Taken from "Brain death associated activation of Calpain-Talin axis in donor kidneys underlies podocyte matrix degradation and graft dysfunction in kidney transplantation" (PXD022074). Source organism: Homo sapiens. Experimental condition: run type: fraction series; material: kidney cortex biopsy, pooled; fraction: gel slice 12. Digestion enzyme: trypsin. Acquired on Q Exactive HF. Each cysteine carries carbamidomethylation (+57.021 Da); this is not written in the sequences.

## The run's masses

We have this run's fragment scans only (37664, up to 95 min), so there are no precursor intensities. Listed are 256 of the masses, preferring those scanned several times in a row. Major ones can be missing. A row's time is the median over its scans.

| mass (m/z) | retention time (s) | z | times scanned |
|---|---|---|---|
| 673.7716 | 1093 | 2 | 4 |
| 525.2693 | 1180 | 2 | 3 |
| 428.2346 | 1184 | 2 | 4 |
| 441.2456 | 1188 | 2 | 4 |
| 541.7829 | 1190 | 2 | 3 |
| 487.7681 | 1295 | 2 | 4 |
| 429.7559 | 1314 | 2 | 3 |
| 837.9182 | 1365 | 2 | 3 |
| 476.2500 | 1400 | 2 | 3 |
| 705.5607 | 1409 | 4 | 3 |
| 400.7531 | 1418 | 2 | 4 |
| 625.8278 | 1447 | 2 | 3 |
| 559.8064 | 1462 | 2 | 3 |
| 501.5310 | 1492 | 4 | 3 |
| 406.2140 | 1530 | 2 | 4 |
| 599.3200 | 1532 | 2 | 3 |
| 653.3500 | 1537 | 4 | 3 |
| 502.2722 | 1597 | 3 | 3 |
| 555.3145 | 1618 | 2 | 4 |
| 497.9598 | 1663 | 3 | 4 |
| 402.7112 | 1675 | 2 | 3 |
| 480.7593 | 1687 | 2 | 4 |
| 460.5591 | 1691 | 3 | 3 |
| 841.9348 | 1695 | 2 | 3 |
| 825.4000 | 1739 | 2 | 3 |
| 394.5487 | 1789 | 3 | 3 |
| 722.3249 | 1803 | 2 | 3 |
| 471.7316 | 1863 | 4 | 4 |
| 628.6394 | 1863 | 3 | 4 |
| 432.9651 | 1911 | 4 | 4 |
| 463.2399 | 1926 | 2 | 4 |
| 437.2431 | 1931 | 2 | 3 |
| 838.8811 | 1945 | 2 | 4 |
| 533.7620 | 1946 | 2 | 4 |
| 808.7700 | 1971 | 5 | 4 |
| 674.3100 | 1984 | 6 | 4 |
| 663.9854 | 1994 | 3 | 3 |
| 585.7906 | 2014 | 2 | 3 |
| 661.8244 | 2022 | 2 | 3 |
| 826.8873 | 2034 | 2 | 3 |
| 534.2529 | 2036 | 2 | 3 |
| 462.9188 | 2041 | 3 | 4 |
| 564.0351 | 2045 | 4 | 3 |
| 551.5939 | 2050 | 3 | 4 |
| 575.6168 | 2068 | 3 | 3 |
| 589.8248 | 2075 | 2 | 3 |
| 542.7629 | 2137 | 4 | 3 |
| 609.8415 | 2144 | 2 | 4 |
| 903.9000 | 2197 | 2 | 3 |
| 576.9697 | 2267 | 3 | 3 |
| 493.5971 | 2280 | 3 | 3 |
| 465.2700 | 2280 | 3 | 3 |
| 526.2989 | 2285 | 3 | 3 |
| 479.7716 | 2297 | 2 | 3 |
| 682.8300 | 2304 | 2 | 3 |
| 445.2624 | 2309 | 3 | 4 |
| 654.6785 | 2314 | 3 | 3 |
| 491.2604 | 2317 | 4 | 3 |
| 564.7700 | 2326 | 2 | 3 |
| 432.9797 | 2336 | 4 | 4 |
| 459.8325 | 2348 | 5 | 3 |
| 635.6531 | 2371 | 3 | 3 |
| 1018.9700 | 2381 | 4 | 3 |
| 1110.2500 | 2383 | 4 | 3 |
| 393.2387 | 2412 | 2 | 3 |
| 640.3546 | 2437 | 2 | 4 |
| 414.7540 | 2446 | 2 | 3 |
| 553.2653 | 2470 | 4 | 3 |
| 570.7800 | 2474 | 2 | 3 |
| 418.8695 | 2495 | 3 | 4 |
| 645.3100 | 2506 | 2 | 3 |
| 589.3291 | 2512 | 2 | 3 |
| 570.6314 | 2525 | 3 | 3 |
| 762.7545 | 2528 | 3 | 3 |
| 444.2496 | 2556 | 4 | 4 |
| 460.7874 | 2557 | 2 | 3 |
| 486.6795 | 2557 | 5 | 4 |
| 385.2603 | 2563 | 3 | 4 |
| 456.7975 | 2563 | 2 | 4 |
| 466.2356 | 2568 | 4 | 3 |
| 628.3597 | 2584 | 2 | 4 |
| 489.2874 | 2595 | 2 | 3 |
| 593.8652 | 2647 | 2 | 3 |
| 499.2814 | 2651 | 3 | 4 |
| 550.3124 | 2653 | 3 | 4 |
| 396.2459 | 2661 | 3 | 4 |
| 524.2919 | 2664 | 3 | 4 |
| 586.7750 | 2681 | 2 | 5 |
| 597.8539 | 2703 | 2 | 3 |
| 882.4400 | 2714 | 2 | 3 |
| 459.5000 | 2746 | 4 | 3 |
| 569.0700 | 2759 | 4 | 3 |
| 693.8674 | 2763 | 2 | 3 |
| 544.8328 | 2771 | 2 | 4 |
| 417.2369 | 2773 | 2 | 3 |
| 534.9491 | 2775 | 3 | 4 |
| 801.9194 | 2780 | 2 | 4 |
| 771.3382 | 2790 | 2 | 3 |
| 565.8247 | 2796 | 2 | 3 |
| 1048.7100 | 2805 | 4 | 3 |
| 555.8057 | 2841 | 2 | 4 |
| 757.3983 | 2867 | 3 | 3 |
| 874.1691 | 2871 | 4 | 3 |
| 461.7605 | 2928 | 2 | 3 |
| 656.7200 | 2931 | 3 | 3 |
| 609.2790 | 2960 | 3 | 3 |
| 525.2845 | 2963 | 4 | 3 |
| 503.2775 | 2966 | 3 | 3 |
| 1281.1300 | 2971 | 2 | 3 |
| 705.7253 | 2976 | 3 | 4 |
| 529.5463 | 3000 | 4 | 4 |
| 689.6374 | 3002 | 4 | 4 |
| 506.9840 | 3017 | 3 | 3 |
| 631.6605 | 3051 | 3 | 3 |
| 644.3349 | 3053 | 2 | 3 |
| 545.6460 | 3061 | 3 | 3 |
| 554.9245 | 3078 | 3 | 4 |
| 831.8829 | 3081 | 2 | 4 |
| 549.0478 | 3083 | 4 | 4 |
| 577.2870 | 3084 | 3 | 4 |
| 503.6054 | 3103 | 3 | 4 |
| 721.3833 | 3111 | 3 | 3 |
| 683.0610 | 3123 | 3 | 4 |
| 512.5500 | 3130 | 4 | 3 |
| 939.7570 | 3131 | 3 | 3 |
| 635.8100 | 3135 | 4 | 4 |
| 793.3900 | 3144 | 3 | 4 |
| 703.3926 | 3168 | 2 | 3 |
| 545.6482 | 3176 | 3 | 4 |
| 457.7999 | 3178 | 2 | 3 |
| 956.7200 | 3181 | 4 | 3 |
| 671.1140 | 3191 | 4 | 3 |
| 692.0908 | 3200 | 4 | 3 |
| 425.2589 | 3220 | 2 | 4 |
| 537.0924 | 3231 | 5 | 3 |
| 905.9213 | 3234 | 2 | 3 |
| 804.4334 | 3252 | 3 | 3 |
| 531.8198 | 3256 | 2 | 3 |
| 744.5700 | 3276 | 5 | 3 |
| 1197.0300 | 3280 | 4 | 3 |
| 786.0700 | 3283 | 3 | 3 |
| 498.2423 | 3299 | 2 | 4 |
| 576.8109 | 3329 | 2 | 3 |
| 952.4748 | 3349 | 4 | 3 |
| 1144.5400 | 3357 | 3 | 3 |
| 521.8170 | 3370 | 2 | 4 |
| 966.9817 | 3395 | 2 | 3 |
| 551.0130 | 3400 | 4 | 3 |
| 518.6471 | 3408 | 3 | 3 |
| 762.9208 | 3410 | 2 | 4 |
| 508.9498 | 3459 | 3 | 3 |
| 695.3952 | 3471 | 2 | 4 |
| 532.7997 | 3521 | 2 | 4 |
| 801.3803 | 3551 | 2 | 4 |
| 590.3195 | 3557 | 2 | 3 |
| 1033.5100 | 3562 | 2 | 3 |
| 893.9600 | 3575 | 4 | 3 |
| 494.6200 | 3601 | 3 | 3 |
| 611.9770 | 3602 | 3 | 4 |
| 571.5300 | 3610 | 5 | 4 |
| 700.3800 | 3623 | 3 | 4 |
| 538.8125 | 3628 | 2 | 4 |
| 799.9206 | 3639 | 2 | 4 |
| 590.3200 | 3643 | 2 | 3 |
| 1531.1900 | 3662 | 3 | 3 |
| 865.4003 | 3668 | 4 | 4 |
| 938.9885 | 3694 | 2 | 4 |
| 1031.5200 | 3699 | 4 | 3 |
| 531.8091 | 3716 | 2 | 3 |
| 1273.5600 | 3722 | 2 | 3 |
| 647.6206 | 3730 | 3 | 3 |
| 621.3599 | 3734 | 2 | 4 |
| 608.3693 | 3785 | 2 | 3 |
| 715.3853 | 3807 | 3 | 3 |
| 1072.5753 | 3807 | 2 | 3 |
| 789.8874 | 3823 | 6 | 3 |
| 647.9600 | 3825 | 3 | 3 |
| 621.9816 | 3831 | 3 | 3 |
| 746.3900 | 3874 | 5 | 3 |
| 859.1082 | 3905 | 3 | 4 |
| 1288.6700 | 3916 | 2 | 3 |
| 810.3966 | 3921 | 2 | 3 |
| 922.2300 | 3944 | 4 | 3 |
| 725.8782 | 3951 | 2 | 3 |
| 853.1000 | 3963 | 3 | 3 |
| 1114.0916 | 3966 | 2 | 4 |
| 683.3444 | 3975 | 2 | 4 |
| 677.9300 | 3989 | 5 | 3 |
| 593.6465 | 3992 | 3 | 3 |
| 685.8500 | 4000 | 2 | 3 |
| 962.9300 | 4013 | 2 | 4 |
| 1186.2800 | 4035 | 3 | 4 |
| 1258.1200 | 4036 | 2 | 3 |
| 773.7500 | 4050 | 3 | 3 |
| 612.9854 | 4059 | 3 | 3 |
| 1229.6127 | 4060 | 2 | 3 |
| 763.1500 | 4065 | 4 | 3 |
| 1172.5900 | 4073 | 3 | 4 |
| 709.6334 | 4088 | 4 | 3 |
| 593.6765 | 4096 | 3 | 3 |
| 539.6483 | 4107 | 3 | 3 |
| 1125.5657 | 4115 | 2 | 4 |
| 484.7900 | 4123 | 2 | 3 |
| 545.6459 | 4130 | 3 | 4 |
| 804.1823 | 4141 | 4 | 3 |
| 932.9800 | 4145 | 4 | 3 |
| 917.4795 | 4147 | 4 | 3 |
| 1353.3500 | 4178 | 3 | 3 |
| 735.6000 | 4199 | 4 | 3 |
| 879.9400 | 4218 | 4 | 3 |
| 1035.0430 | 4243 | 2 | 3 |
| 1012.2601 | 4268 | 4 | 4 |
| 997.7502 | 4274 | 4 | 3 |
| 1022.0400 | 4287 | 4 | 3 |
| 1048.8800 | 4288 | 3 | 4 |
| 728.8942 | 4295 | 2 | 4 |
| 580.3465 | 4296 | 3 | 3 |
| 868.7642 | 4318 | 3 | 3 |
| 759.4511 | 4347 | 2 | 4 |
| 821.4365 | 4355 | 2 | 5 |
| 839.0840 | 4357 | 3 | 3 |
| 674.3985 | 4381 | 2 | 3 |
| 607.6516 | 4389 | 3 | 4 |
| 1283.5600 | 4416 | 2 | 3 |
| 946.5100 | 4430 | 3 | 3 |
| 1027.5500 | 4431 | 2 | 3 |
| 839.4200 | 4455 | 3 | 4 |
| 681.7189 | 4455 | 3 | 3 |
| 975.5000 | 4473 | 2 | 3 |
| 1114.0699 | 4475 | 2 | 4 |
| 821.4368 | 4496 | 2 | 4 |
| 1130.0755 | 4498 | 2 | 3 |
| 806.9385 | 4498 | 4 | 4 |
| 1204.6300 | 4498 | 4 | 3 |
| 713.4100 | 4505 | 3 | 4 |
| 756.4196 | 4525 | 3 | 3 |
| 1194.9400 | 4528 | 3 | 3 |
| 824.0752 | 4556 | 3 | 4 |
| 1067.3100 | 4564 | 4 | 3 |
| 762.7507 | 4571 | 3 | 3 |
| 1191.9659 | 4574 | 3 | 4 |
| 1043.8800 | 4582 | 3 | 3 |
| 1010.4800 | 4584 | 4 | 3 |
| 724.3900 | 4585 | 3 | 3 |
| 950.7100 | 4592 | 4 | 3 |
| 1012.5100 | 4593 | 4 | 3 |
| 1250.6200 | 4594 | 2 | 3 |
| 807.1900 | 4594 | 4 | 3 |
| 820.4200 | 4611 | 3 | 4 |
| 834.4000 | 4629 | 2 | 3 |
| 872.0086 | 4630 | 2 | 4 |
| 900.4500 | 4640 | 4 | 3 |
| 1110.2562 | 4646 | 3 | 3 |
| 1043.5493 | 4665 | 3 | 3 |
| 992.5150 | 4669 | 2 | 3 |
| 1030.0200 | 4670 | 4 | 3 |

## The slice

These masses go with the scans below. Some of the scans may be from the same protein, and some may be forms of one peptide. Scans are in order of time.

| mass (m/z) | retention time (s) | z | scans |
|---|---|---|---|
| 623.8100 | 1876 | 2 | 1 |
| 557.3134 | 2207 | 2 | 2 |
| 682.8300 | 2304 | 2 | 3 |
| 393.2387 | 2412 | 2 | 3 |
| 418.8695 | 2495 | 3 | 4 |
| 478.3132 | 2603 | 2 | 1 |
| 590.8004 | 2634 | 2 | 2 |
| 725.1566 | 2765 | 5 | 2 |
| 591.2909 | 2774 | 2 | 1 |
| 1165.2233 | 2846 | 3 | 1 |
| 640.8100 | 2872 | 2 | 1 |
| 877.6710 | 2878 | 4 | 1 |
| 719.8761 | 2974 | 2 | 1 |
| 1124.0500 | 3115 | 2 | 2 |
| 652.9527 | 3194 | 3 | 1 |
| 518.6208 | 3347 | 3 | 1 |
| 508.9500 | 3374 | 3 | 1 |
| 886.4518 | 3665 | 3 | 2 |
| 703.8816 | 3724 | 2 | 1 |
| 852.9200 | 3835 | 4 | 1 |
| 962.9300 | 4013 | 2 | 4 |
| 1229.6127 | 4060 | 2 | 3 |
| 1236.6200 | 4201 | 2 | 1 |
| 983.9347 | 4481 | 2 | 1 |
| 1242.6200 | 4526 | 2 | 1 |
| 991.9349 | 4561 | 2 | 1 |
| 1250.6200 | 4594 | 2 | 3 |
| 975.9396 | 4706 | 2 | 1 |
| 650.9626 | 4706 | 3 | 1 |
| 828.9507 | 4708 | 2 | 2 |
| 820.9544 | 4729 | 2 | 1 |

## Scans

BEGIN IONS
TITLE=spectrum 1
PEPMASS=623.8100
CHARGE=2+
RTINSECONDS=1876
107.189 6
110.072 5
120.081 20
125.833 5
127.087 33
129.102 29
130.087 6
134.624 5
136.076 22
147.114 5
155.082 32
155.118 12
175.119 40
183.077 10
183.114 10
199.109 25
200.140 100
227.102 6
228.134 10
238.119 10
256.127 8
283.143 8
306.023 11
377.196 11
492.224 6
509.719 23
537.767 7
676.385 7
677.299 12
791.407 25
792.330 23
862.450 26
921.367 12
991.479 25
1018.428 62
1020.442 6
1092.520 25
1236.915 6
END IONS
Peptide matches:
1. GPTEADELMKR (0.99)
Source protein: Glucose-6-phosphate 1-dehydrogenase (G6PD, P11413)
Explained peaks: 127.087 a2, 155.082 b2, 175.119 y1, 228.134 a3, 238.119 b3-H2O, 256.127 b3, 537.767 y9-H2O^2, 676.385 y5, 791.407 y6, 862.450 y7, 991.479 y8, 1092.520 y9
Likely also present: NIPEDNADMAR, 2+, precursor 623.28. Ions: 377.196 y3, 492.224 y4, 792.330 y7, 1018.428 y9

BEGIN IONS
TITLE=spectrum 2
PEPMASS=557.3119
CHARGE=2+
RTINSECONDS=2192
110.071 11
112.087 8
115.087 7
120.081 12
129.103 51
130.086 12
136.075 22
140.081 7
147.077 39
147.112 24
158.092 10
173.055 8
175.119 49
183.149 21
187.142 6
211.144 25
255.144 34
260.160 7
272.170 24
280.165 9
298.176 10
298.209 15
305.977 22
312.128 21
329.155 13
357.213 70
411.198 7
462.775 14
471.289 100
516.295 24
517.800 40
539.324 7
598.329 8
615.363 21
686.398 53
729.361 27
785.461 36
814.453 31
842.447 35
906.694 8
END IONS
Peptide matches:
1. GDRVAVMLPR (0.99)
Source protein: Acyl-coenzyme A synthetase ACSM2B, mitochondrial (ACSM2B, Q68CK6)
Explained peaks: 112.087 immonium R-NH3, 158.092 y1-NH3, 173.055 b2, 175.119 y1, 183.149 int(LP-CO), 211.144 int(LP), 255.144 y2-NH3, 272.170 y2, 312.128 b3-NH3, 329.155 b3, 411.198 b4-NH3, 462.775 y8-NH3^2, 471.289 y8^2, 516.295 y4, 598.329 b6, 615.363 y5, 686.398 y6, 729.361 b7, 785.461 y7, 814.453 a8, 842.447 b8

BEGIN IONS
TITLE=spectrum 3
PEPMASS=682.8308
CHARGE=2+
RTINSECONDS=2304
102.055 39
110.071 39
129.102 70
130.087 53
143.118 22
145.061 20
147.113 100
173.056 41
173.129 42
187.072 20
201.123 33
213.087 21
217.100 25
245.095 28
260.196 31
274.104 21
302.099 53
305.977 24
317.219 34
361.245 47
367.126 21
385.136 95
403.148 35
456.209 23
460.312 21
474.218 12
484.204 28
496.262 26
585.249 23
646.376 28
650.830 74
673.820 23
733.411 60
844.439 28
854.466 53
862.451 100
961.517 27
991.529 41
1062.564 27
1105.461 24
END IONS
Peptide matches:
1. [Delta:H(2)C(2)]-M[Oxidation]AEHSYSSLGLK (0.75)
Source protein: Acyl-coenzyme A synthetase ACSM2B, mitochondrial (ACSM2B, Q68CK6) (or a close relative), if the peptide is right
Explained peaks: 102.055 immonium E, 110.071 immonium H, 129.102 y1-H2O, 130.087 y1-NH3, 147.113 y1, 217.100 a2, 245.095 b2, 260.196 y2, 317.219 y3, 496.262 y9^2, 650.830 prec-CH4SO^2, 673.820 prec-H2O^2, 854.466 y8, 991.529 y9, 1105.461 b10
Likely also present: DGETVESGEVTIK, 2+, precursor 682.33. Ions: 173.056 b2, 302.099 b3, 361.245 y3, 403.148 b4, 460.312 y4, 646.376 y6, 733.411 y7, 862.451 y8, 961.517 y9, 1062.564 y10

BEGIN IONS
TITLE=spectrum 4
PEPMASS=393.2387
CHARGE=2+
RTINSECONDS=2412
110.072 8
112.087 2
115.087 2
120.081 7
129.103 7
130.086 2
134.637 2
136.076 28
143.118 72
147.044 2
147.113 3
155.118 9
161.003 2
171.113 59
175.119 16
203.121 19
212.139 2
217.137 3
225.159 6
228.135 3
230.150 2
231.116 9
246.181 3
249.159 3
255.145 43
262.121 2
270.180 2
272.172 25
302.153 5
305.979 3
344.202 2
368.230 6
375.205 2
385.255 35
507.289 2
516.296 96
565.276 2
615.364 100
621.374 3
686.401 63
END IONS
Against scan 2, this peptide measures about 328.15 Da lighter. Shared peaks include scan 2's y1, y2, y4, y5 and y6. Shifted by that mass: that scan's b6 to 270.180 (b3 here).
Peptide matches:
1. VAVMLPR (0.99)
Source protein: Acyl-coenzyme A synthetase ACSM2B, mitochondrial (ACSM2B, Q68CK6)
Explained peaks: 112.087 immonium R-NH3, 143.118 a2, 171.113 b2, 175.119 y1, 203.121 int(VM-CO), 231.116 int(VM), 255.145 y2-NH3, 270.180 b3, 272.172 y2, 302.153 int(AVM), 344.202 int(VML), 368.230 y3-NH3, 385.255 y3, 516.296 y4, 615.364 y5, 686.401 y6

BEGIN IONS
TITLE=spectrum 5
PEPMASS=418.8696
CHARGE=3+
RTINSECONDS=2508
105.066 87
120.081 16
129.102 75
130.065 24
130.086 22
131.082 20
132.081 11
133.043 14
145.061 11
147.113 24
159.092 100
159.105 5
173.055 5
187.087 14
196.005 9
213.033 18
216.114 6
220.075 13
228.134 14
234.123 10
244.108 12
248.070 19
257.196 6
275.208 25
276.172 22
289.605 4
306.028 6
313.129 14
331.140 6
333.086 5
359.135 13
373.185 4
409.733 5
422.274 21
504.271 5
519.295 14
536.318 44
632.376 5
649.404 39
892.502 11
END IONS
Peptide matches:
1. SCDGWLNFKK (0.99)
Source protein: Acyl-coenzyme A synthetase ACSM2B, mitochondrial (ACSM2B, Q68CK6) (or a close relative)
Explained peaks: 120.081 immonium F, 129.102 y1-H2O, 130.086 y1-NH3, 133.043 immonium C(cam), 145.061 int(DG-CO), 147.113 y1, 159.092 immonium W, 173.055 int(DG), 216.114 int(GW-CO), 220.075 a2, 228.134 int(LN), 244.108 int(GW), 248.070 b2, 257.196 y2-H2O, 275.208 y2, 276.172 int(FK), 333.086 int(CDG), 359.135 int(DGW), 409.733 y6-NH3^2, 422.274 y3, 504.271 y8^2, 519.295 y4-NH3, 536.318 y4, 632.376 y5-NH3, 649.404 y5, 892.502 y7

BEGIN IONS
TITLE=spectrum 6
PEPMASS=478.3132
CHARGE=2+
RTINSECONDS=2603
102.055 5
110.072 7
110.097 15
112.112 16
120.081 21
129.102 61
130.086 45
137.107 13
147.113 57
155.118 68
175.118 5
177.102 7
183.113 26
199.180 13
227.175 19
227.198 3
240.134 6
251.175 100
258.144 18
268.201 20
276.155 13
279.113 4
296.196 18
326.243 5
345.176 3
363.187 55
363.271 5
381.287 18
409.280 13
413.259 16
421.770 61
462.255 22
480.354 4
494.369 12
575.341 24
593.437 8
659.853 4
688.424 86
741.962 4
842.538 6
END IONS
Peptide matches: no reliable match

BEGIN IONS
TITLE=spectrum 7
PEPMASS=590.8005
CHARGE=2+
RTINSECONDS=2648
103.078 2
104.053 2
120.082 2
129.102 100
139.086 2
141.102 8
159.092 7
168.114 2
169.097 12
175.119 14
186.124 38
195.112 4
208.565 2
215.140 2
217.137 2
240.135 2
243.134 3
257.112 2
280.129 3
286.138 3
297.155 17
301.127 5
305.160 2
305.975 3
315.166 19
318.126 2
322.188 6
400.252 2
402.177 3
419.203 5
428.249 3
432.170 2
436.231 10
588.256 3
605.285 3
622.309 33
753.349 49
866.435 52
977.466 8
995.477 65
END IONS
Peptide matches:
1. GKELMWNFR (0.99)
Source protein: Acyl-coenzyme A synthetase ACSM2B, mitochondrial (ACSM2B, Q68CK6) (or a close relative)
Explained peaks: 104.053 immonium M, 120.082 immonium F, 159.092 immonium W, 168.114 b2-H2O, 169.097 b2-NH3, 175.119 y1, 186.124 b2, 215.140 int(EL-CO), 243.134 int(EL), 297.155 b3-H2O, 305.160 y2-NH3, 315.166 b3, 318.126 int(MW), 322.188 y2, 419.203 y3-NH3, 428.249 b4, 432.170 int(MWN), 436.231 y3, 605.285 y4-NH3, 622.309 y4, 753.349 y5, 866.435 y6, 977.466 y7-H2O, 995.477 y7

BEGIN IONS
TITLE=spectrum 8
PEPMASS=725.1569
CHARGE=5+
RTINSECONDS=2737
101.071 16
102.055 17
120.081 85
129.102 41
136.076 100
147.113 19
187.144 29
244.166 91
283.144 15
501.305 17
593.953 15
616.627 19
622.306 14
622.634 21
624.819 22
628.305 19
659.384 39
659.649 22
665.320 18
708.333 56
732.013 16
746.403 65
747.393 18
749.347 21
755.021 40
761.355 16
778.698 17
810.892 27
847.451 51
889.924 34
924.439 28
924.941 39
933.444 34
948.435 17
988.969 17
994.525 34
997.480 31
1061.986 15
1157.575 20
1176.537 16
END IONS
Peptide matches:
1. KLLNEASTTHHCVETGSQEASAIYFTSGTSGLPK (0.90)
Source protein: Acyl-coenzyme A synthetase ACSM2B, mitochondrial (ACSM2B, Q68CK6) (or a close relative)
Explained peaks: 101.071 immonium Q, 102.055 immonium E, 120.081 immonium F, 129.102 y1-H2O, 136.076 immonium Y, 147.113 y1, 244.166 y2, 501.305 y5, 622.634 b17^3, 659.384 y7, 665.320 b18^3, 708.333 b19^3, 732.013 b20^3, 746.403 y8, 810.892 b14^2, 847.451 y9, 889.924 b16^2, 924.439 b17-H2O^2, 924.941 b17-NH3^2, 933.444 b17^2, 988.969 b18-NH3^2, 994.525 y10, 997.480 b18^2, 1061.986 b19^2, 1157.575 y11, 1176.537 b22^2

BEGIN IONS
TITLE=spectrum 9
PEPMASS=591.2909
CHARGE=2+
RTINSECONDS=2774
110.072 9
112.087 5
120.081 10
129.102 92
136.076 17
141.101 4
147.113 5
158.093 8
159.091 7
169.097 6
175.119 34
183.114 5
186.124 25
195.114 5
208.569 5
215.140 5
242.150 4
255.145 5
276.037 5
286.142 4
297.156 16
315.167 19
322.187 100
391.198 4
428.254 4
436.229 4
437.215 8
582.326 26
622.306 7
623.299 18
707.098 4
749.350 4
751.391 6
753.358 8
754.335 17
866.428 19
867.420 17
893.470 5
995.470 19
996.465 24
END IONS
Against scan 7, the neutral mass is about 0.98 Da heavier. The peaks in common include that scan's b2, b3, b4, y1 and y2. Moved by the same mass: that scan's y3 to 437.215, y4 to 623.299, y5 to 754.335, y6 to 867.420, y7 to 996.465.
Peptide matches:
1. GKELMWN[Deamidated]FR (0.99)
Source protein: Acyl-coenzyme A synthetase ACSM2B, mitochondrial (ACSM2B, Q68CK6) (or a close relative)
Explained peaks: 112.087 immonium R-NH3, 120.081 immonium F, 158.093 y1-NH3, 159.091 immonium W, 169.097 b2-NH3, 175.119 y1, 186.124 b2, 297.156 b3-H2O, 315.167 b3, 322.187 y2, 428.254 b4, 437.215 y3, 623.299 y4, 754.335 y5, 867.420 y6, 996.465 y7

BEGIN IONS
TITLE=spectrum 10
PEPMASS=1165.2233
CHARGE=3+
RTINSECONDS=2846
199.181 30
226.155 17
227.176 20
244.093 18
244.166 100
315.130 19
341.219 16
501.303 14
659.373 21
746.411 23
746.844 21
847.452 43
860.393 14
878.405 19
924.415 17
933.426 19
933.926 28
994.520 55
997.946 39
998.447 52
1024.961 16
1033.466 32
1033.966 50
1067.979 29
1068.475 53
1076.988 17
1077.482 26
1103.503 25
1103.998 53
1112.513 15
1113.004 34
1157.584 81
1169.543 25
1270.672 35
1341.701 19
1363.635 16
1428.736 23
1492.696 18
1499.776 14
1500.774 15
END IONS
Compared with scan 8, the neutral mass is about 128.10 Da lighter. The peaks in common include that scan's y2, y5, y7, y8, y9, y10 and y11. Shifted by that mass, divided by the ion's charge: that scan's b14^2 to 746.844 (b13^2 here), b18^2 to 933.426 (b17^2 here), b19^2 to 997.946 (b18^2 here).
Peptide matches:
1. LLNEASTTHHCVETGSQEASAIYFTSGTSGLPK (0.99)
Source protein: Acyl-coenzyme A synthetase ACSM2B, mitochondrial (ACSM2B, Q68CK6) (or a close relative)
Explained peaks: 199.181 a2, 226.155 y2-H2O, 227.176 b2, 244.093 int(NE), 244.166 y2, 315.130 int(NEA), 341.219 b3, 501.303 y5, 659.373 y7, 746.411 y8, 746.844 b13^2, 847.452 y9, 860.393 b16-H2O^2, 924.415 b17-H2O^2, 933.426 b17^2, 933.926 b17^2 13C, 994.520 y10, 997.946 b18^2, 998.447 b18^2 13C, 1024.961 b19-NH3^2, 1033.466 b19^2, 1033.966 b19^2 13C, 1067.979 b20-H2O^2, 1068.475 b20-NH3^2, 1076.988 b20^2, 1077.482 b20^2 13C, 1103.503 b21-H2O^2, 1103.998 b21-NH3^2, 1157.584 y11, 1270.672 y12, 1341.701 y13, 1363.635 b12, 1428.736 y14, 1492.696 b13, 1499.776 y15, 1500.774 y15 13C

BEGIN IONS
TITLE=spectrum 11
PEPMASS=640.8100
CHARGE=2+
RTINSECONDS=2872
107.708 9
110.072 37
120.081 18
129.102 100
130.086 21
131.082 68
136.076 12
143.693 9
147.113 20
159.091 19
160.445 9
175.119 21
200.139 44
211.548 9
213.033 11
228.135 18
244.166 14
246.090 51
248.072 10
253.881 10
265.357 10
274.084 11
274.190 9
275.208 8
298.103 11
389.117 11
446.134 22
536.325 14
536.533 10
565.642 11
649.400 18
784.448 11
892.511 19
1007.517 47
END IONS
Relative to scan 5, this peptide measures about 26.02 Da heavier. Recurring here: scan 5's y1, y2, y4, y5 and y7. Shifted by that mass: that scan's b2 to 274.084.
Peptide matches:
1. [Delta:H(2)C(2)]-SCDGWLNFKK (0.90)
Source protein: Acyl-coenzyme A synthetase ACSM2B, mitochondrial (ACSM2B, Q68CK6) (or a close relative)
Explained peaks: 120.081 immonium F, 129.102 y1-H2O, 130.086 y1-NH3, 147.113 y1, 159.091 immonium W, 246.090 a2, 274.084 b2, 275.208 y2, 389.117 b3, 446.134 b4, 536.325 y4, 649.400 y5, 892.511 y7, 1007.517 y8

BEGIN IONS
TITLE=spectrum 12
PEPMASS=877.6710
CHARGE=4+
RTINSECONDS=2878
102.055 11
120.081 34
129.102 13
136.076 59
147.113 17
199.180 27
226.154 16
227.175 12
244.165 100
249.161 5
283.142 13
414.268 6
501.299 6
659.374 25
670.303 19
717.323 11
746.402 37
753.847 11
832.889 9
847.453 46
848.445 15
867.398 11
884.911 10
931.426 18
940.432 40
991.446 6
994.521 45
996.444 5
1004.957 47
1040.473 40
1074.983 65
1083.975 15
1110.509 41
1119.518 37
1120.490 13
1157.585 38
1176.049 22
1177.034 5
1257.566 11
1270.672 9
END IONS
Peptide matches:
1. LLNE[Methyl]ASTTHHCVETGSQEASAIYFTSGTSGLPK (0.40)
2. LLNEASTTHHCVE[Methyl]TGSQEASAIYFTSGTSGLPK (0.40)
The site of the modification is ambiguous.
Source protein: Acyl-coenzyme A synthetase ACSM2B, mitochondrial (ACSM2B, Q68CK6) (or a close relative), if the peptide is right
Explained peaks, taking the likeliest candidate: 102.055 immonium E, 120.081 immonium F, 129.102 y1-H2O, 136.076 immonium Y, 147.113 y1, 199.180 a2, 226.154 y2-H2O, 227.175 b2, 244.165 y2, 414.268 y4, 501.299 y5, 659.374 y7, 670.303 b18^3, 746.402 y8, 753.847 b13^2, 832.889 b15^2, 847.453 y9, 867.398 b16-H2O^2, 931.426 b17-H2O^2, 940.432 b17^2, 994.521 y10, 996.444 b18-NH3^2, 1004.957 b18^2, 1040.473 b19^2, 1074.983 b20-H2O^2, 1083.975 b20^2, 1110.509 b21-H2O^2, 1119.518 b21^2, 1157.585 y11, 1176.049 b22^2, 1257.566 b23^2, 1270.672 y12

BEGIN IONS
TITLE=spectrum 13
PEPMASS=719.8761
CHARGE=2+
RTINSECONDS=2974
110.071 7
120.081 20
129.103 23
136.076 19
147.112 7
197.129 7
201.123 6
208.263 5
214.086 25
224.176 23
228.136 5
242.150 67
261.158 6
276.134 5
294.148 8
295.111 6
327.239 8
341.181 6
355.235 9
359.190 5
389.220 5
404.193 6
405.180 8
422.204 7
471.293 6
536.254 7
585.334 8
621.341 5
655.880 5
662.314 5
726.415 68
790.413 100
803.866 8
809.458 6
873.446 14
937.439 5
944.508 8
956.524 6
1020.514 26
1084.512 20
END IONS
Peptide matches:
1. AGLIFM[Oxidation]PGTIQM[Oxidation]K (0.99)
Source protein: Acyl-coenzyme A synthetase ACSM2B, mitochondrial (ACSM2B, Q68CK6) (or a close relative)
Explained peaks: 120.081 immonium F, 129.103 y1-H2O, 147.112 y1, 242.150 b3, 261.158 int(IF), 294.148 y2, 295.111 int(FM[Oxidation]), 327.239 a4, 355.235 b4, 404.193 y3-H2O, 405.180 y3-NH3, 422.204 y3, 471.293 y4-CH4SO, 726.415 y7-CH4SO, 790.413 y7, 873.446 y8-CH4SO, 937.439 y8, 1020.514 y9-CH4SO, 1084.512 y9

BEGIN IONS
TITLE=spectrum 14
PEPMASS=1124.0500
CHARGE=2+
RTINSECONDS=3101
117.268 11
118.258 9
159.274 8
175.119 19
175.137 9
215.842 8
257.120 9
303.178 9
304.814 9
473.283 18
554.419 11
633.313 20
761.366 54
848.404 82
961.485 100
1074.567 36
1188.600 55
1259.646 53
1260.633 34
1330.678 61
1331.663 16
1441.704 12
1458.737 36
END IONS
Peptide matches:
1. ELSENSQQAANILSGACGLQR selected as M+1 (0.95)
Source protein: Acyl-coenzyme A synthetase ACSM2B, mitochondrial (ACSM2B, Q68CK6)
Explained peaks: 175.119 y1, 303.178 y2, 473.283 y4, 633.313 y5, 761.366 y7, 848.404 y8, 961.485 y9, 1074.567 y10, 1188.600 y11, 1259.646 y12, 1330.678 y13, 1441.704 y14-NH3, 1458.737 y14

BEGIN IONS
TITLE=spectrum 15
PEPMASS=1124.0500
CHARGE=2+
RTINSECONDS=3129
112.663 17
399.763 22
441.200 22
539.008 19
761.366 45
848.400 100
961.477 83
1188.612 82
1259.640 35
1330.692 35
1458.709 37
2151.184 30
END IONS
Peptide matches:
1. ELSENSQQAANILSGACGLQR selected as M+1 (0.85)
Source protein: Acyl-coenzyme A synthetase ACSM2B, mitochondrial (ACSM2B, Q68CK6)
Explained peaks: 441.200 b4-H2O, 761.366 y7, 848.400 y8, 961.477 y9, 1188.612 y11, 1259.640 y12, 1330.692 y13

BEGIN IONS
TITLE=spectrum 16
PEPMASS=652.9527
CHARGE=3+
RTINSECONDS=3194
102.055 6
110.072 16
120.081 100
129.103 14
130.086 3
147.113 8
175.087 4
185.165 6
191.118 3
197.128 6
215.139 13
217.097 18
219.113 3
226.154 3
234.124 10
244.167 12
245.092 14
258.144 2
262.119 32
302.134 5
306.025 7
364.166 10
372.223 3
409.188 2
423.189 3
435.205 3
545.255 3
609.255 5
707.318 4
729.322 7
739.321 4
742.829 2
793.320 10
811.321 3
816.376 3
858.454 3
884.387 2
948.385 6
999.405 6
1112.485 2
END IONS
Peptide matches:
1. FNFASDVLDHW[Oxidation]ADM[Oxidation]EK (0.75)
Source protein: Acyl-coenzyme A synthetase ACSM2B, mitochondrial (ACSM2B, Q68CK6) (or a close relative), if the peptide is right
Explained peaks: 102.055 immonium E, 110.072 immonium H, 120.081 immonium F, 129.103 y1-H2O, 130.086 y1-NH3, 147.113 y1, 191.118 int(FA-CO), 219.113 int(FA), 234.124 a2, 245.092 b2-NH3, 258.144 y2-H2O, 262.119 b2, 302.134 int(SDV), 409.188 b3, 423.189 y3, 545.255 y5-CH4SO, 609.255 y5, 707.318 y12-CH4SO^2, 739.321 y12^2, 793.320 y6-H2O, 811.321 y6, 884.387 y7-CH4SO, 948.385 y7

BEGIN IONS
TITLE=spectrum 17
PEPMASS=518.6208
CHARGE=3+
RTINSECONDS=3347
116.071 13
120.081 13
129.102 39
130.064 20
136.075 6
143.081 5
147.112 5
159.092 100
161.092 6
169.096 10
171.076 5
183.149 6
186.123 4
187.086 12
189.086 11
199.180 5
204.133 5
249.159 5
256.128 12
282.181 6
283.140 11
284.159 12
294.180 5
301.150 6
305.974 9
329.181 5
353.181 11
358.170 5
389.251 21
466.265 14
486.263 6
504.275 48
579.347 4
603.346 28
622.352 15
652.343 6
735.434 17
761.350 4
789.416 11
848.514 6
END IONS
Peptide matches:
1. LPSPALWWVN[Deamidated]GKGK (0.98)
Source protein: Acyl-coenzyme A synthetase ACSM2B, mitochondrial (ACSM2B, Q68CK6) (or a close relative)
Explained peaks: 129.102 y1-H2O, 147.112 y1, 159.092 immonium W, 169.096 int(PA), 183.149 a2, 186.123 y2-H2O, 204.133 y2, 256.128 int(SPA), 282.181 int(PAL), 301.150 int(N[Deamidated]GK), 353.181 int(PSPA), 358.170 int(N[Deamidated]GKG), 389.251 y4, 466.265 b5, 504.275 y5, 579.347 b6, 603.346 y6, 652.343 int(PSPALW), 789.416 y7

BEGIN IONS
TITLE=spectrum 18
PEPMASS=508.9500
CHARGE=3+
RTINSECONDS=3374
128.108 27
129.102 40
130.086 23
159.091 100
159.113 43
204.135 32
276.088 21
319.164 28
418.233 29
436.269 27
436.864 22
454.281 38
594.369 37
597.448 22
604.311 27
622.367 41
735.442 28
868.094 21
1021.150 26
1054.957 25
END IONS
Peptide matches:
1. RLPSPALWWVN[Deamidated]GK (0.99)
Source protein: Acyl-coenzyme A synthetase ACSM2B, mitochondrial (ACSM2B, Q68CK6) (or a close relative)
Explained peaks: 129.102 y1-H2O, 130.086 y1-NH3, 159.091 immonium W, 204.135 y2, 319.164 y3, 418.233 y4, 436.269 b4-H2O, 454.281 b4, 604.311 y5, 622.367 b6, 735.442 b7

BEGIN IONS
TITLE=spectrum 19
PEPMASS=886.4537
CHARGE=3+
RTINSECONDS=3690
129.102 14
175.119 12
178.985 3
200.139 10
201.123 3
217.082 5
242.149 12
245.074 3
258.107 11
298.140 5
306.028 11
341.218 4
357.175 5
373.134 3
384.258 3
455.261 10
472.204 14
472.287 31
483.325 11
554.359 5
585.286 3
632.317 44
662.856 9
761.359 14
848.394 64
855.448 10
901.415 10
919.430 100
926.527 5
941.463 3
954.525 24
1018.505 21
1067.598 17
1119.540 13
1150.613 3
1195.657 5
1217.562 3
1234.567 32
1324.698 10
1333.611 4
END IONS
Peptide matches:
1. AKAIVAGDEVIQEVDTVASECPSLR (0.99)
Source protein: Acyl-coenzyme A synthetase ACSM2B, mitochondrial (ACSM2B, Q68CK6) (or a close relative)
Explained peaks: 175.119 y1, 200.139 b2, 201.123 int(TV), 217.082 int(DT), 242.149 int(IQ), 245.074 int(DE), 258.107 int(QE), 341.218 int(VIQ), 357.175 int(QEV), 373.134 int(AGDE), 384.258 b4, 455.261 y4-NH3, 472.204 int(QEVD), 472.287 y4, 483.325 b5, 554.359 b6, 632.317 y5, 662.856 b13^2, 761.359 y6, 848.394 y7, 855.448 b9, 901.415 y8-H2O, 919.430 y8, 926.527 a10, 954.525 b10, 1018.505 y9, 1067.598 b11, 1119.540 y10, 1195.657 b12, 1217.562 y11-NH3, 1234.567 y11, 1324.698 b13

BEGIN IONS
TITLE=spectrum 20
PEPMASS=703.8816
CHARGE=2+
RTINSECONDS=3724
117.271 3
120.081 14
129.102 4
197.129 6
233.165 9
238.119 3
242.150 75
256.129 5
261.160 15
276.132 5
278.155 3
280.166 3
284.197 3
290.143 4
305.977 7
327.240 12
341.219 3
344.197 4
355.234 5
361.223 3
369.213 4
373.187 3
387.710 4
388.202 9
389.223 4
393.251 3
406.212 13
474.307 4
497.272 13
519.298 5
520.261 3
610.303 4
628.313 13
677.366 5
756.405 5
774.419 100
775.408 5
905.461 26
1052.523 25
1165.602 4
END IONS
Relative to scan 13, this peptide measures about 31.99 Da lighter. Recurring here: scan 13's b3 and b4. Moved by the same mass: scan 13's y8 to 905.461, y9 to 1052.523.
Peptide matches:
1. AGLIFMPGTIQMK (0.99)
Source protein: Acyl-coenzyme A synthetase ACSM2B, mitochondrial (ACSM2B, Q68CK6) (or a close relative)
Explained peaks: 120.081 immonium F, 129.102 y1-H2O, 233.165 int(IF-CO), 238.119 int(PGT-H2O), 242.150 b3, 256.129 int(PGT), 261.160 int(IF), 278.155 y2, 284.197 int(GLI), 327.240 a4, 355.234 b4, 369.213 int(PGTI), 387.710 y7^2, 388.202 y3-H2O, 406.212 y3, 497.272 int(PGTIQ), 519.298 y4, 628.313 int(PGTIQM), 677.366 y6, 756.405 y7-H2O, 774.419 y7, 905.461 y8, 1052.523 y9, 1165.602 y10

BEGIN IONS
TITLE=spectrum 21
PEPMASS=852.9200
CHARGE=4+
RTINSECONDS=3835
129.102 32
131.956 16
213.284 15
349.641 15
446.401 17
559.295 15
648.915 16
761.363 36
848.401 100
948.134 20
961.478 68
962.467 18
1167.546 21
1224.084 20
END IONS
Peptide matches:
1. GKELMWNFRELSENSQQAANILSGACGLQR selected as M+1 (0.60)
Source protein: Acyl-coenzyme A synthetase ACSM2B, mitochondrial (ACSM2B, Q68CK6), if the peptide is right
Explained peaks: 559.295 b5, 761.363 y7, 848.401 y8, 961.478 y9, 1167.546 b20^2, 1224.084 b21^2

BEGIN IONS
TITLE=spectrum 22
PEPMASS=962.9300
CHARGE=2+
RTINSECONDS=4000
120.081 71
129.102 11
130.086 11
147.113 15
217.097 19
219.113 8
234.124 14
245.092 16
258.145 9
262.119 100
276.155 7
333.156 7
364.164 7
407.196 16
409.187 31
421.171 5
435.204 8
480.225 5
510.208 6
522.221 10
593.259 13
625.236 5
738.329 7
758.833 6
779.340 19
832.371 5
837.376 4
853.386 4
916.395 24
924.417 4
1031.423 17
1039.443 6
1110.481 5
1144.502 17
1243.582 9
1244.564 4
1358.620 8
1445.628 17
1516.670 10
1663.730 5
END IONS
Peptide matches:
1. FNFASDVLDHWADMEK (0.99)
Source protein: Acyl-coenzyme A synthetase ACSM2B, mitochondrial (ACSM2B, Q68CK6) (or a close relative)
Explained peaks: 120.081 immonium F, 129.102 y1-H2O, 130.086 y1-NH3, 147.113 y1, 219.113 int(FA), 234.124 a2, 245.092 b2-NH3, 258.145 y2-H2O, 262.119 b2, 276.155 y2, 333.156 int(NFA), 407.196 y3, 409.187 b3, 421.171 int(FASD), 480.225 b4, 510.208 int(DHWA), 522.221 y4, 593.259 y5, 758.833 y13^2, 779.340 y6, 832.371 y14^2, 916.395 y7, 1031.423 y8, 1144.502 y9, 1243.582 y10, 1358.620 y11, 1445.628 y12, 1516.670 y13, 1663.730 y14

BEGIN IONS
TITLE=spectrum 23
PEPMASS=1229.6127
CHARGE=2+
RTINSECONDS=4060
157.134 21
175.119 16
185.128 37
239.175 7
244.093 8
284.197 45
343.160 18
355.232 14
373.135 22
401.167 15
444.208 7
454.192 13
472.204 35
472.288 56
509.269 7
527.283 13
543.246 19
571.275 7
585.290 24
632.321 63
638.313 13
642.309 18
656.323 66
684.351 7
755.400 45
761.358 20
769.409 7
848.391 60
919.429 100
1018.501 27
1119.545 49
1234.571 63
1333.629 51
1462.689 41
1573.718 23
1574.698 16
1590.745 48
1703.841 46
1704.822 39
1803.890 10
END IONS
Compared with scan 19, this peptide measures about 199.13 Da lighter. Shared peaks include scan 19's y4, y5, y6, y7, y8, y9, y10 and y11. Moved by the same mass: scan 19's b4 to 185.128 (b2 here), b5 to 284.197 (b3 here), b6 to 355.232 (b4 here), b9 to 656.323 (b7 here), b10 to 755.400 (b8 here).
Peptide matches:
1. AIVAGDEVIQEVDTVASECPSLR (0.99)
Source protein: Acyl-coenzyme A synthetase ACSM2B, mitochondrial (ACSM2B, Q68CK6) (or a close relative)
Explained peaks: 157.134 a2, 175.119 y1, 185.128 b2, 244.093 int(AGD), 284.197 b3, 343.160 int(VAGD), 355.232 b4, 373.135 int(AGDE), 401.167 int(GDEV), 472.204 int(QEVD), 472.288 y4, 509.269 b6-H2O, 527.283 b6, 632.321 y5, 638.313 b7-H2O, 656.323 b7, 755.400 b8, 761.358 y6, 848.391 y7, 919.429 y8, 1018.501 y9, 1119.545 y10, 1234.571 y11, 1333.629 y12, 1462.689 y13, 1573.718 y14-NH3, 1590.745 y14, 1703.841 y15

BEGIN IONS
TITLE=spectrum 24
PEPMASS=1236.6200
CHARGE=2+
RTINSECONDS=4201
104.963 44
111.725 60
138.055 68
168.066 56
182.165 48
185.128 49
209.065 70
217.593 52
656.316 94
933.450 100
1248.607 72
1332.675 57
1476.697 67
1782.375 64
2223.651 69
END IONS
Peptide matches:
1. AIVAGDEVIQEVDTVASE[Methyl]CPSLR (0.35)
Source protein: Acyl-coenzyme A synthetase ACSM2B, mitochondrial (ACSM2B, Q68CK6) (or a close relative), if the peptide is right
Explained peaks: 185.128 b2, 656.316 b7, 933.450 y8, 1248.607 y11, 1476.697 y13

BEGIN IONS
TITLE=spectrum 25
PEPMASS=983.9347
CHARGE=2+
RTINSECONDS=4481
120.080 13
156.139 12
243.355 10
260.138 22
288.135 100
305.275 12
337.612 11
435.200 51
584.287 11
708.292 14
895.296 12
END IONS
Peptide matches:
1. [Delta:H(2)C(2)]-FNFASDVLDHWADM[Oxidation]EK (0.30)
2. [Delta:H(2)C(2)]-FNFASDVLDHW[Oxidation]ADMEK (0.05)
The site of the modification is ambiguous.
Source protein: Acyl-coenzyme A synthetase ACSM2B, mitochondrial (ACSM2B, Q68CK6) (or a close relative), if the peptide is right
Explained peaks, taking the likeliest candidate: 120.080 immonium F, 260.138 a2, 288.135 b2, 435.200 b3, 708.292 b6

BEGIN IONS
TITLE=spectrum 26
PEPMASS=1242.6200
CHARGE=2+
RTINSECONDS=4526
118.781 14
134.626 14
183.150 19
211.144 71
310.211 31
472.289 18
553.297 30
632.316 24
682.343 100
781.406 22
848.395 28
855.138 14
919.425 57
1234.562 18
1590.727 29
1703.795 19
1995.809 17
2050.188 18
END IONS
Compared with scan 23, the neutral mass is about 26.01 Da heavier. The peaks in common include scan 23's y4, y5, y7, y8, y11 and y14. Moved by the same mass: that scan's b2 to 211.144, b3 to 310.211, b6 to 553.297, b7 to 682.343, b8 to 781.406.
Peptide matches:
1. [Delta:H(2)C(2)]-AIVAGDEVIQEVDTVASECPSLR (0.90)
Source protein: Acyl-coenzyme A synthetase ACSM2B, mitochondrial (ACSM2B, Q68CK6) (or a close relative)
Explained peaks: 183.150 a2, 211.144 b2, 310.211 b3, 472.289 y4, 553.297 b6, 632.316 y5, 682.343 b7, 781.406 b8, 848.395 y7, 919.425 y8, 1234.562 y11, 1590.727 y14, 1703.795 y15

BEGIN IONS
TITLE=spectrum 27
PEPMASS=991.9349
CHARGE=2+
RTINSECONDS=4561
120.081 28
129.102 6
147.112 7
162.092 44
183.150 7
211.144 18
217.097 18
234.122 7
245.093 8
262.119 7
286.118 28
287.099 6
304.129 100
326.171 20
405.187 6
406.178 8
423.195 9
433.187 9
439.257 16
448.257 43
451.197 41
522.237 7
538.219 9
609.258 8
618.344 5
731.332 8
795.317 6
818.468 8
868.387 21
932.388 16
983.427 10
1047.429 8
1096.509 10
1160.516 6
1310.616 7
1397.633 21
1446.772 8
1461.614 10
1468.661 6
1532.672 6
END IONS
Peptide matches:
1. [Acetyl]-FNFASDVLDHWADM[Oxidation]EK (0.85)
Source protein: Acyl-coenzyme A synthetase ACSM2B, mitochondrial (ACSM2B, Q68CK6) (or a close relative)
Explained peaks: 120.081 immonium F, 129.102 y1-H2O, 147.112 y1, 162.092 a1, 234.122 int(NF-CO), 262.119 int(NF), 286.118 b2-H2O, 287.099 b2-NH3, 304.129 b2, 405.187 y3-H2O, 423.195 y3, 433.187 b3-H2O, 451.197 b3, 522.237 b4, 538.219 y4, 609.258 b5, 731.332 y12^2, 932.388 y7, 983.427 prec-NH3^2, 1047.429 y8, 1096.509 y9-CH4SO, 1160.516 y9, 1397.633 y12-CH4SO, 1461.614 y12, 1532.672 y13

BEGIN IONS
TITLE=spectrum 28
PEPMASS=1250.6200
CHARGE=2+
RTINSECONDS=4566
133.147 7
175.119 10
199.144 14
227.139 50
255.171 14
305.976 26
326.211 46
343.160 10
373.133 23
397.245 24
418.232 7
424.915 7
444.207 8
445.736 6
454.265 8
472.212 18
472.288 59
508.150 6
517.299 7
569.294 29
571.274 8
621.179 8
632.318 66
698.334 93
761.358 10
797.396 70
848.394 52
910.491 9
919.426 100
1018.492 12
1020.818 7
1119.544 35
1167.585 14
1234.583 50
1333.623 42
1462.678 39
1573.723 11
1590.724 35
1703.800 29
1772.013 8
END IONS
Against scan 23, the neutral mass is about 42.01 Da heavier. Recurring here: scan 23's y7, y8, y9, y10, y11, y12, y13 and y14. Shifted by that mass: that scan's b2 to 227.139, b3 to 326.211, b4 to 397.245, b6 to 569.294, b7 to 698.334.
Peptide matches:
1. [Acetyl]-AIVAGDEVIQEVDTVASECPSLR (0.90)
Source protein: Acyl-coenzyme A synthetase ACSM2B, mitochondrial (ACSM2B, Q68CK6) (or a close relative)
Explained peaks: 175.119 y1, 199.144 a2, 227.139 b2, 326.211 b3, 343.160 int(VAGD), 373.133 int(AGDE), 397.245 b4, 454.265 b5, 472.288 y4, 569.294 b6, 632.318 y5, 698.334 b7, 761.358 y6, 797.396 b8, 848.394 y7, 910.491 b9, 919.426 y8, 1018.492 y9, 1119.544 y10, 1167.585 b11, 1234.583 y11, 1333.623 y12, 1462.678 y13, 1573.723 y14-NH3, 1590.724 y14, 1703.800 y15

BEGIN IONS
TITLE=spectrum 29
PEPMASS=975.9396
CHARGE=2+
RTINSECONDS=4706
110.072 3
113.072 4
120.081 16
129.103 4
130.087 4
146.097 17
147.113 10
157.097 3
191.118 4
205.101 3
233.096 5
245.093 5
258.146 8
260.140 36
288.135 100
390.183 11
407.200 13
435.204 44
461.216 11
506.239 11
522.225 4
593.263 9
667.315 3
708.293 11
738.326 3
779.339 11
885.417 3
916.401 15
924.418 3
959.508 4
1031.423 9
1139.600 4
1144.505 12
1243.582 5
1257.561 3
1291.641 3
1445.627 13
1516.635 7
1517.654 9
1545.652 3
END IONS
Relative to scan 22, this peptide measures about 26.02 Da heavier. Shared peaks include scan 22's y3, y4, y6, y7, y8, y9, y10 and y12. Shifted by that mass: scan 22's b2 to 288.135, b3 to 435.204, b4 to 506.239.
Peptide matches:
1. [Delta:H(2)C(2)]-FNFASDVLDHWADMEK (0.90)
Source protein: Acyl-coenzyme A synthetase ACSM2B, mitochondrial (ACSM2B, Q68CK6) (or a close relative)
Explained peaks: 110.072 immonium H, 120.081 immonium F, 129.103 y1-H2O, 130.087 y1-NH3, 146.097 a1, 147.113 y1, 258.146 y2-H2O, 260.140 a2, 288.135 b2, 407.200 y3, 435.204 b3, 506.239 b4, 522.225 y4, 593.263 b5, 708.293 b6, 779.339 y6, 916.401 y7, 1031.423 y8, 1144.505 y9, 1243.582 y10, 1445.627 y12

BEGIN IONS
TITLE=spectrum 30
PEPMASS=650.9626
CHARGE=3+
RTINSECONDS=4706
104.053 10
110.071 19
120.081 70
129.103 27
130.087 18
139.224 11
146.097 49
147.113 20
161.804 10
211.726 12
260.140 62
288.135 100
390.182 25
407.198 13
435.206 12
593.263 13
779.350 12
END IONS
Peptide matches:
1. [Delta:H(2)C(2)]-FNFASDVLDHWADMEK (0.40)
Source protein: Acyl-coenzyme A synthetase ACSM2B, mitochondrial (ACSM2B, Q68CK6) (or a close relative), if the peptide is right
Explained peaks: 104.053 immonium M, 110.071 immonium H, 120.081 immonium F, 129.103 y1-H2O, 130.087 y1-NH3, 146.097 a1, 147.113 y1, 260.140 a2, 288.135 b2, 407.198 y3, 435.206 b3, 593.263 b5, 779.350 y6

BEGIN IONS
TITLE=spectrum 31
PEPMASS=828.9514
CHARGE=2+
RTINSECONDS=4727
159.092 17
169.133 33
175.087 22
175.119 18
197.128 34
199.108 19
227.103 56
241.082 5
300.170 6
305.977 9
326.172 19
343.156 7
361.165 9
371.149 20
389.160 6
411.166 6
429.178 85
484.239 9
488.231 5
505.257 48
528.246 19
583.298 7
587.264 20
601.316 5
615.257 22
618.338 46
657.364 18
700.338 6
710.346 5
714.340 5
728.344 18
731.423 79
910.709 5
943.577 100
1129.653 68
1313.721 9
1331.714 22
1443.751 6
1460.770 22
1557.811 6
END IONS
Peptide matches:
1. VPEW[Oxidation]WLVILGCIR (0.90)
Source protein: Acyl-coenzyme A synthetase ACSM2B, mitochondrial (ACSM2B, Q68CK6) (or a close relative)
Explained peaks: 159.092 immonium W, 169.133 a2, 175.119 y1, 197.128 b2, 199.108 int(PE-CO), 227.103 int(PE), 300.170 int(WL), 326.172 b3, 361.165 int(W[Oxidation]W-CO), 389.160 int(W[Oxidation]W), 411.166 int(PEW[Oxidation]-H2O), 429.178 int(PEW[Oxidation]), 488.231 y4-NH3, 505.257 y4, 528.246 b4, 601.316 y5-NH3, 615.257 int(PEW[Oxidation]W), 618.338 y5, 728.344 int(PEW[Oxidation]WL), 731.423 y6, 943.577 y8, 1129.653 y9, 1331.714 y10, 1443.751 y11-NH3, 1460.770 y11, 1557.811 y12

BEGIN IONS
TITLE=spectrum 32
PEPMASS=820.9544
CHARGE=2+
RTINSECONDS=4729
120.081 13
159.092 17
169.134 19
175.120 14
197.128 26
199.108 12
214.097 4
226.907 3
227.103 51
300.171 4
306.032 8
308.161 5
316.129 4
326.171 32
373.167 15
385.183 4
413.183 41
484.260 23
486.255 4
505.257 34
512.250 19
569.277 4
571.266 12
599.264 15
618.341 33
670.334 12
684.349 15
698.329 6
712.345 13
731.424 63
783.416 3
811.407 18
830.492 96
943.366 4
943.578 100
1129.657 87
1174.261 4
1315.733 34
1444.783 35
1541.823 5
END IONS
Compared with scan 31, this peptide measures about 15.99 Da lighter. Recurring here: that scan's b2, b3, y1, y4, y5, y6, y8 and y9. Shifted by that mass: that scan's b4 to 512.250, y10 to 1315.733, y11 to 1444.783, y12 to 1541.823.
Peptide matches:
1. VPEWWLVILGCIR (0.99)
Source protein: Acyl-coenzyme A synthetase ACSM2B, mitochondrial (ACSM2B, Q68CK6) (or a close relative)
Explained peaks: 159.092 immonium W, 169.134 a2, 175.120 y1, 197.128 b2, 199.108 int(PE-CO), 227.103 int(PE), 300.171 int(WL), 308.161 b3-H2O, 316.129 int(EW), 326.171 b3, 373.167 int(WW), 413.183 int(PEW), 484.260 a4, 505.257 y4, 512.250 b4, 599.264 int(PEWW), 618.341 y5, 670.334 a5, 698.329 b5, 712.345 int(PEWWL), 731.424 y6, 783.416 a6, 811.407 b6, 830.492 y7, 943.578 y8, 1129.657 y9, 1315.733 y10, 1444.783 y11, 1541.823 y12

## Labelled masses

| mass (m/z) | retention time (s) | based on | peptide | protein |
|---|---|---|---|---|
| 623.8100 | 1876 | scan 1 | GPTEADELMKR | G6PD |
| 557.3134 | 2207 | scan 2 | GDRVAVMLPR | ACSM2B |
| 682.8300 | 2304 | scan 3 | [Delta:H(2)C(2)]-M[Oxidation]AEHSYSSLGLK (uncertain) | ACSM2B (or a close relative), if the peptide is right |
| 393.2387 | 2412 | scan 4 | VAVMLPR | ACSM2B |
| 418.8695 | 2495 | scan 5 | SCDGWLNFKK | ACSM2B (or a close relative) |
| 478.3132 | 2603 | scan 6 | not assigned | - |
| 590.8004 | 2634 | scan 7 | GKELMWNFR | ACSM2B (or a close relative) |
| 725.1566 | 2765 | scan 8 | KLLNEASTTHHCVETGSQEASAIYFTSGTSGLPK | ACSM2B (or a close relative) |
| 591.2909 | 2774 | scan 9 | GKELMWN[Deamidated]FR | ACSM2B (or a close relative) |
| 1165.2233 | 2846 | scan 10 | LLNEASTTHHCVETGSQEASAIYFTSGTSGLPK | ACSM2B (or a close relative) |
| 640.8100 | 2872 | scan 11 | [Delta:H(2)C(2)]-SCDGWLNFKK | ACSM2B (or a close relative) |
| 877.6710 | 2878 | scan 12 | LLNE[Methyl]ASTTHHCVETGSQEASAIYFTSGTSGLPK (only a guess) | ACSM2B (or a close relative), if the peptide is right |
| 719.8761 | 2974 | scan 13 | AGLIFM[Oxidation]PGTIQM[Oxidation]K | ACSM2B (or a close relative) |
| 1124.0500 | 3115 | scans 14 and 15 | ELSENSQQAANILSGACGLQR selected as M+1 | ACSM2B |
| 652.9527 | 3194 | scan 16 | FNFASDVLDHW[Oxidation]ADM[Oxidation]EK (uncertain) | ACSM2B (or a close relative), if the peptide is right |
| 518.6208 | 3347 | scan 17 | LPSPALWWVN[Deamidated]GKGK | ACSM2B (or a close relative) |
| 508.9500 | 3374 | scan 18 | RLPSPALWWVN[Deamidated]GK | ACSM2B (or a close relative) |
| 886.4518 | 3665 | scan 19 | AKAIVAGDEVIQEVDTVASECPSLR | ACSM2B (or a close relative) |
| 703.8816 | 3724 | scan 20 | AGLIFMPGTIQMK | ACSM2B (or a close relative) |
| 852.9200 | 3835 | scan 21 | GKELMWNFRELSENSQQAANILSGACGLQR selected as M+1 (uncertain) | ACSM2B, if the peptide is right |
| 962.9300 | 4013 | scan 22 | FNFASDVLDHWADMEK | ACSM2B (or a close relative) |
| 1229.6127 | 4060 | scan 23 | AIVAGDEVIQEVDTVASECPSLR | ACSM2B (or a close relative) |
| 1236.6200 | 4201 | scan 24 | AIVAGDEVIQEVDTVASE[Methyl]CPSLR (only a guess) | ACSM2B (or a close relative), if the peptide is right |
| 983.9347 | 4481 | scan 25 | [Delta:H(2)C(2)]-FNFASDVLDHWADM[Oxidation]EK (only a guess) | ACSM2B (or a close relative), if the peptide is right |
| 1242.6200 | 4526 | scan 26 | [Delta:H(2)C(2)]-AIVAGDEVIQEVDTVASECPSLR | ACSM2B (or a close relative) |
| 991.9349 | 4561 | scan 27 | [Acetyl]-FNFASDVLDHWADM[Oxidation]EK | ACSM2B (or a close relative) |
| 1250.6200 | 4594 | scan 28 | [Acetyl]-AIVAGDEVIQEVDTVASECPSLR | ACSM2B (or a close relative) |
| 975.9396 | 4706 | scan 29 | [Delta:H(2)C(2)]-FNFASDVLDHWADMEK | ACSM2B (or a close relative) |
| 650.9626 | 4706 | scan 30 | [Delta:H(2)C(2)]-FNFASDVLDHWADMEK (only a guess) | ACSM2B (or a close relative), if the peptide is right |
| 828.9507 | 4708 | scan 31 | VPEW[Oxidation]WLVILGCIR | ACSM2B (or a close relative) |
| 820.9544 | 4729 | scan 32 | VPEWWLVILGCIR | ACSM2B (or a close relative) |

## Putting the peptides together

- Scans 2, 4, 5, 7, 8, 9, 10, 11, 13, 14, 15, 17, 18, 19, 20, 22, 23, 26, 27, 28, 29, 31 and 32: 14 peptides of Acyl-coenzyme A synthetase ACSM2B, mitochondrial (ACSM2B, Q68CK6). These scans cover residues 44-59, 63-141, 154-178 and 187-229 of its 577 residues. 11 of the peptides could also come from a close relative. Scans 3, 12, 16, 21, 24, 25 and 30 may belong here too.